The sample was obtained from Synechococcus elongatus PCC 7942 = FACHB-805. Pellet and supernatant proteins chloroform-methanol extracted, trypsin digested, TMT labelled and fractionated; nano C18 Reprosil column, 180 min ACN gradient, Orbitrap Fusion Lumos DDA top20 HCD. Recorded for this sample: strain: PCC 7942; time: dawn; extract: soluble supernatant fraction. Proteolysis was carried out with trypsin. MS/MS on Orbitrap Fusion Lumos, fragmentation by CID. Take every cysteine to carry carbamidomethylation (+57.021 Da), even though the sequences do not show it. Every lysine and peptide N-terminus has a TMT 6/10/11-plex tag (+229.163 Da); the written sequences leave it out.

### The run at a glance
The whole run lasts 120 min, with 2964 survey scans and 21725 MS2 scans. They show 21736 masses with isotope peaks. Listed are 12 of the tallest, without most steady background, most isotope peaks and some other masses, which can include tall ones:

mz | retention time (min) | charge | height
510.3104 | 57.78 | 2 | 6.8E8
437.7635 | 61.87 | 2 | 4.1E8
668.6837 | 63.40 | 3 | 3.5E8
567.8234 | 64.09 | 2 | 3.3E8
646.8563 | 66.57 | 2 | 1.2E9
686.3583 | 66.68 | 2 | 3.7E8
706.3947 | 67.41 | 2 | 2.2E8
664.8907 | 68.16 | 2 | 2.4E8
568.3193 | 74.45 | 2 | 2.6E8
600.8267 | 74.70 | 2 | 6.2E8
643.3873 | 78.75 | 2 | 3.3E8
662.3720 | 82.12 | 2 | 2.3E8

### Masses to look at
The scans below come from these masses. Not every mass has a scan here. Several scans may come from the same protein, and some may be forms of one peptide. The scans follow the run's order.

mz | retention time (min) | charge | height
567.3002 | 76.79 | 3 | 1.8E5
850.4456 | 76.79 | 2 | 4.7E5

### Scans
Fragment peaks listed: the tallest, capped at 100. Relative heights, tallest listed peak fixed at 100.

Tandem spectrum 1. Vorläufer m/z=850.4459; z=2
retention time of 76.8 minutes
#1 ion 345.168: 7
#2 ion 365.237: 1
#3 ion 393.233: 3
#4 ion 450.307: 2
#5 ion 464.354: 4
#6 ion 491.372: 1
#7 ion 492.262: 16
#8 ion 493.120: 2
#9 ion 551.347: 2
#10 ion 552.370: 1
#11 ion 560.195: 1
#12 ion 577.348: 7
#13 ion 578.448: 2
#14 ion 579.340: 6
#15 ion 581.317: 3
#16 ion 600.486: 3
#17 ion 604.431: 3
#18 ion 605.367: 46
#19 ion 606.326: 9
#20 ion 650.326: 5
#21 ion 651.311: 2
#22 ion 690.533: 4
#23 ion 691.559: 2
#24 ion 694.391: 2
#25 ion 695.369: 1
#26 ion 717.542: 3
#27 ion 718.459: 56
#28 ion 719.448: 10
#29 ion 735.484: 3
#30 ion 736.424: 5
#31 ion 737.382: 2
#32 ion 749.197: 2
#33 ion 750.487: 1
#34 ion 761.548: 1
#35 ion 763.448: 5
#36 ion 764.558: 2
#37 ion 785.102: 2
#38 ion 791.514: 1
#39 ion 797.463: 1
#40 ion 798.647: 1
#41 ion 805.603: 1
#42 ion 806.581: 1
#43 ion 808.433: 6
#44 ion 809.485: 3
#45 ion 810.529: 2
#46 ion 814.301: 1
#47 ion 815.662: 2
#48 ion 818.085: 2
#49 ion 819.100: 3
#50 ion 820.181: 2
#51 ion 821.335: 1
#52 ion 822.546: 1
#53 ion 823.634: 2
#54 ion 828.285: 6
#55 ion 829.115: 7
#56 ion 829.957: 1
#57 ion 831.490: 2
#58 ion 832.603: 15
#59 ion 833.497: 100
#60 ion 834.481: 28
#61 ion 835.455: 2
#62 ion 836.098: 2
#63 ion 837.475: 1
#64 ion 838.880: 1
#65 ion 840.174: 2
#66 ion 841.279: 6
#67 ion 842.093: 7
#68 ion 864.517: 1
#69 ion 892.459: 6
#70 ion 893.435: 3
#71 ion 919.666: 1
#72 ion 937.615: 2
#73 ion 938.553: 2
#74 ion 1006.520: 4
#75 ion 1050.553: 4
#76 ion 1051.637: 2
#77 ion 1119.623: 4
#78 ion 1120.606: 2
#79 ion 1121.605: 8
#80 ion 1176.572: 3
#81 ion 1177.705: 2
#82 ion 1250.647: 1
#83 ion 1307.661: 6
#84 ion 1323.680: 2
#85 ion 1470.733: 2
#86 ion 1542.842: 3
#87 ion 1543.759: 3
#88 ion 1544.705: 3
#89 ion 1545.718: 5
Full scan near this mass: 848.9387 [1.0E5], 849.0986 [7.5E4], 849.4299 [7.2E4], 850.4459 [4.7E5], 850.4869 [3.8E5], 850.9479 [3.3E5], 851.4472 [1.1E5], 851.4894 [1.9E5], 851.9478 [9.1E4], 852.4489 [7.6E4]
Matched peaks:
581.317: y5
694.391: y6
808.433: y7
1050.553: y9
1121.605: y10
1250.647: y11
1307.661: y12
393.233: b1
650.326: b4
763.448: b5
892.459: b6
1006.520: b7
1119.623: b8
1176.572: b9
1323.680: b10
365.237: a1
Sequences that fit:
* YGEALENIGFTTR: 90%
Protein: Aldehyde decarbonylase (Synpcc7942_1593, Q54764)

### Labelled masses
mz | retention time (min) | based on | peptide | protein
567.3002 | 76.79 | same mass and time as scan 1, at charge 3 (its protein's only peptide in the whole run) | YGEALENIGFTTR | Synpcc7942_1593 (rests on one peptide)
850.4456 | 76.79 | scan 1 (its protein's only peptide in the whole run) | YGEALENIGFTTR | Synpcc7942_1593 (rests on one peptide)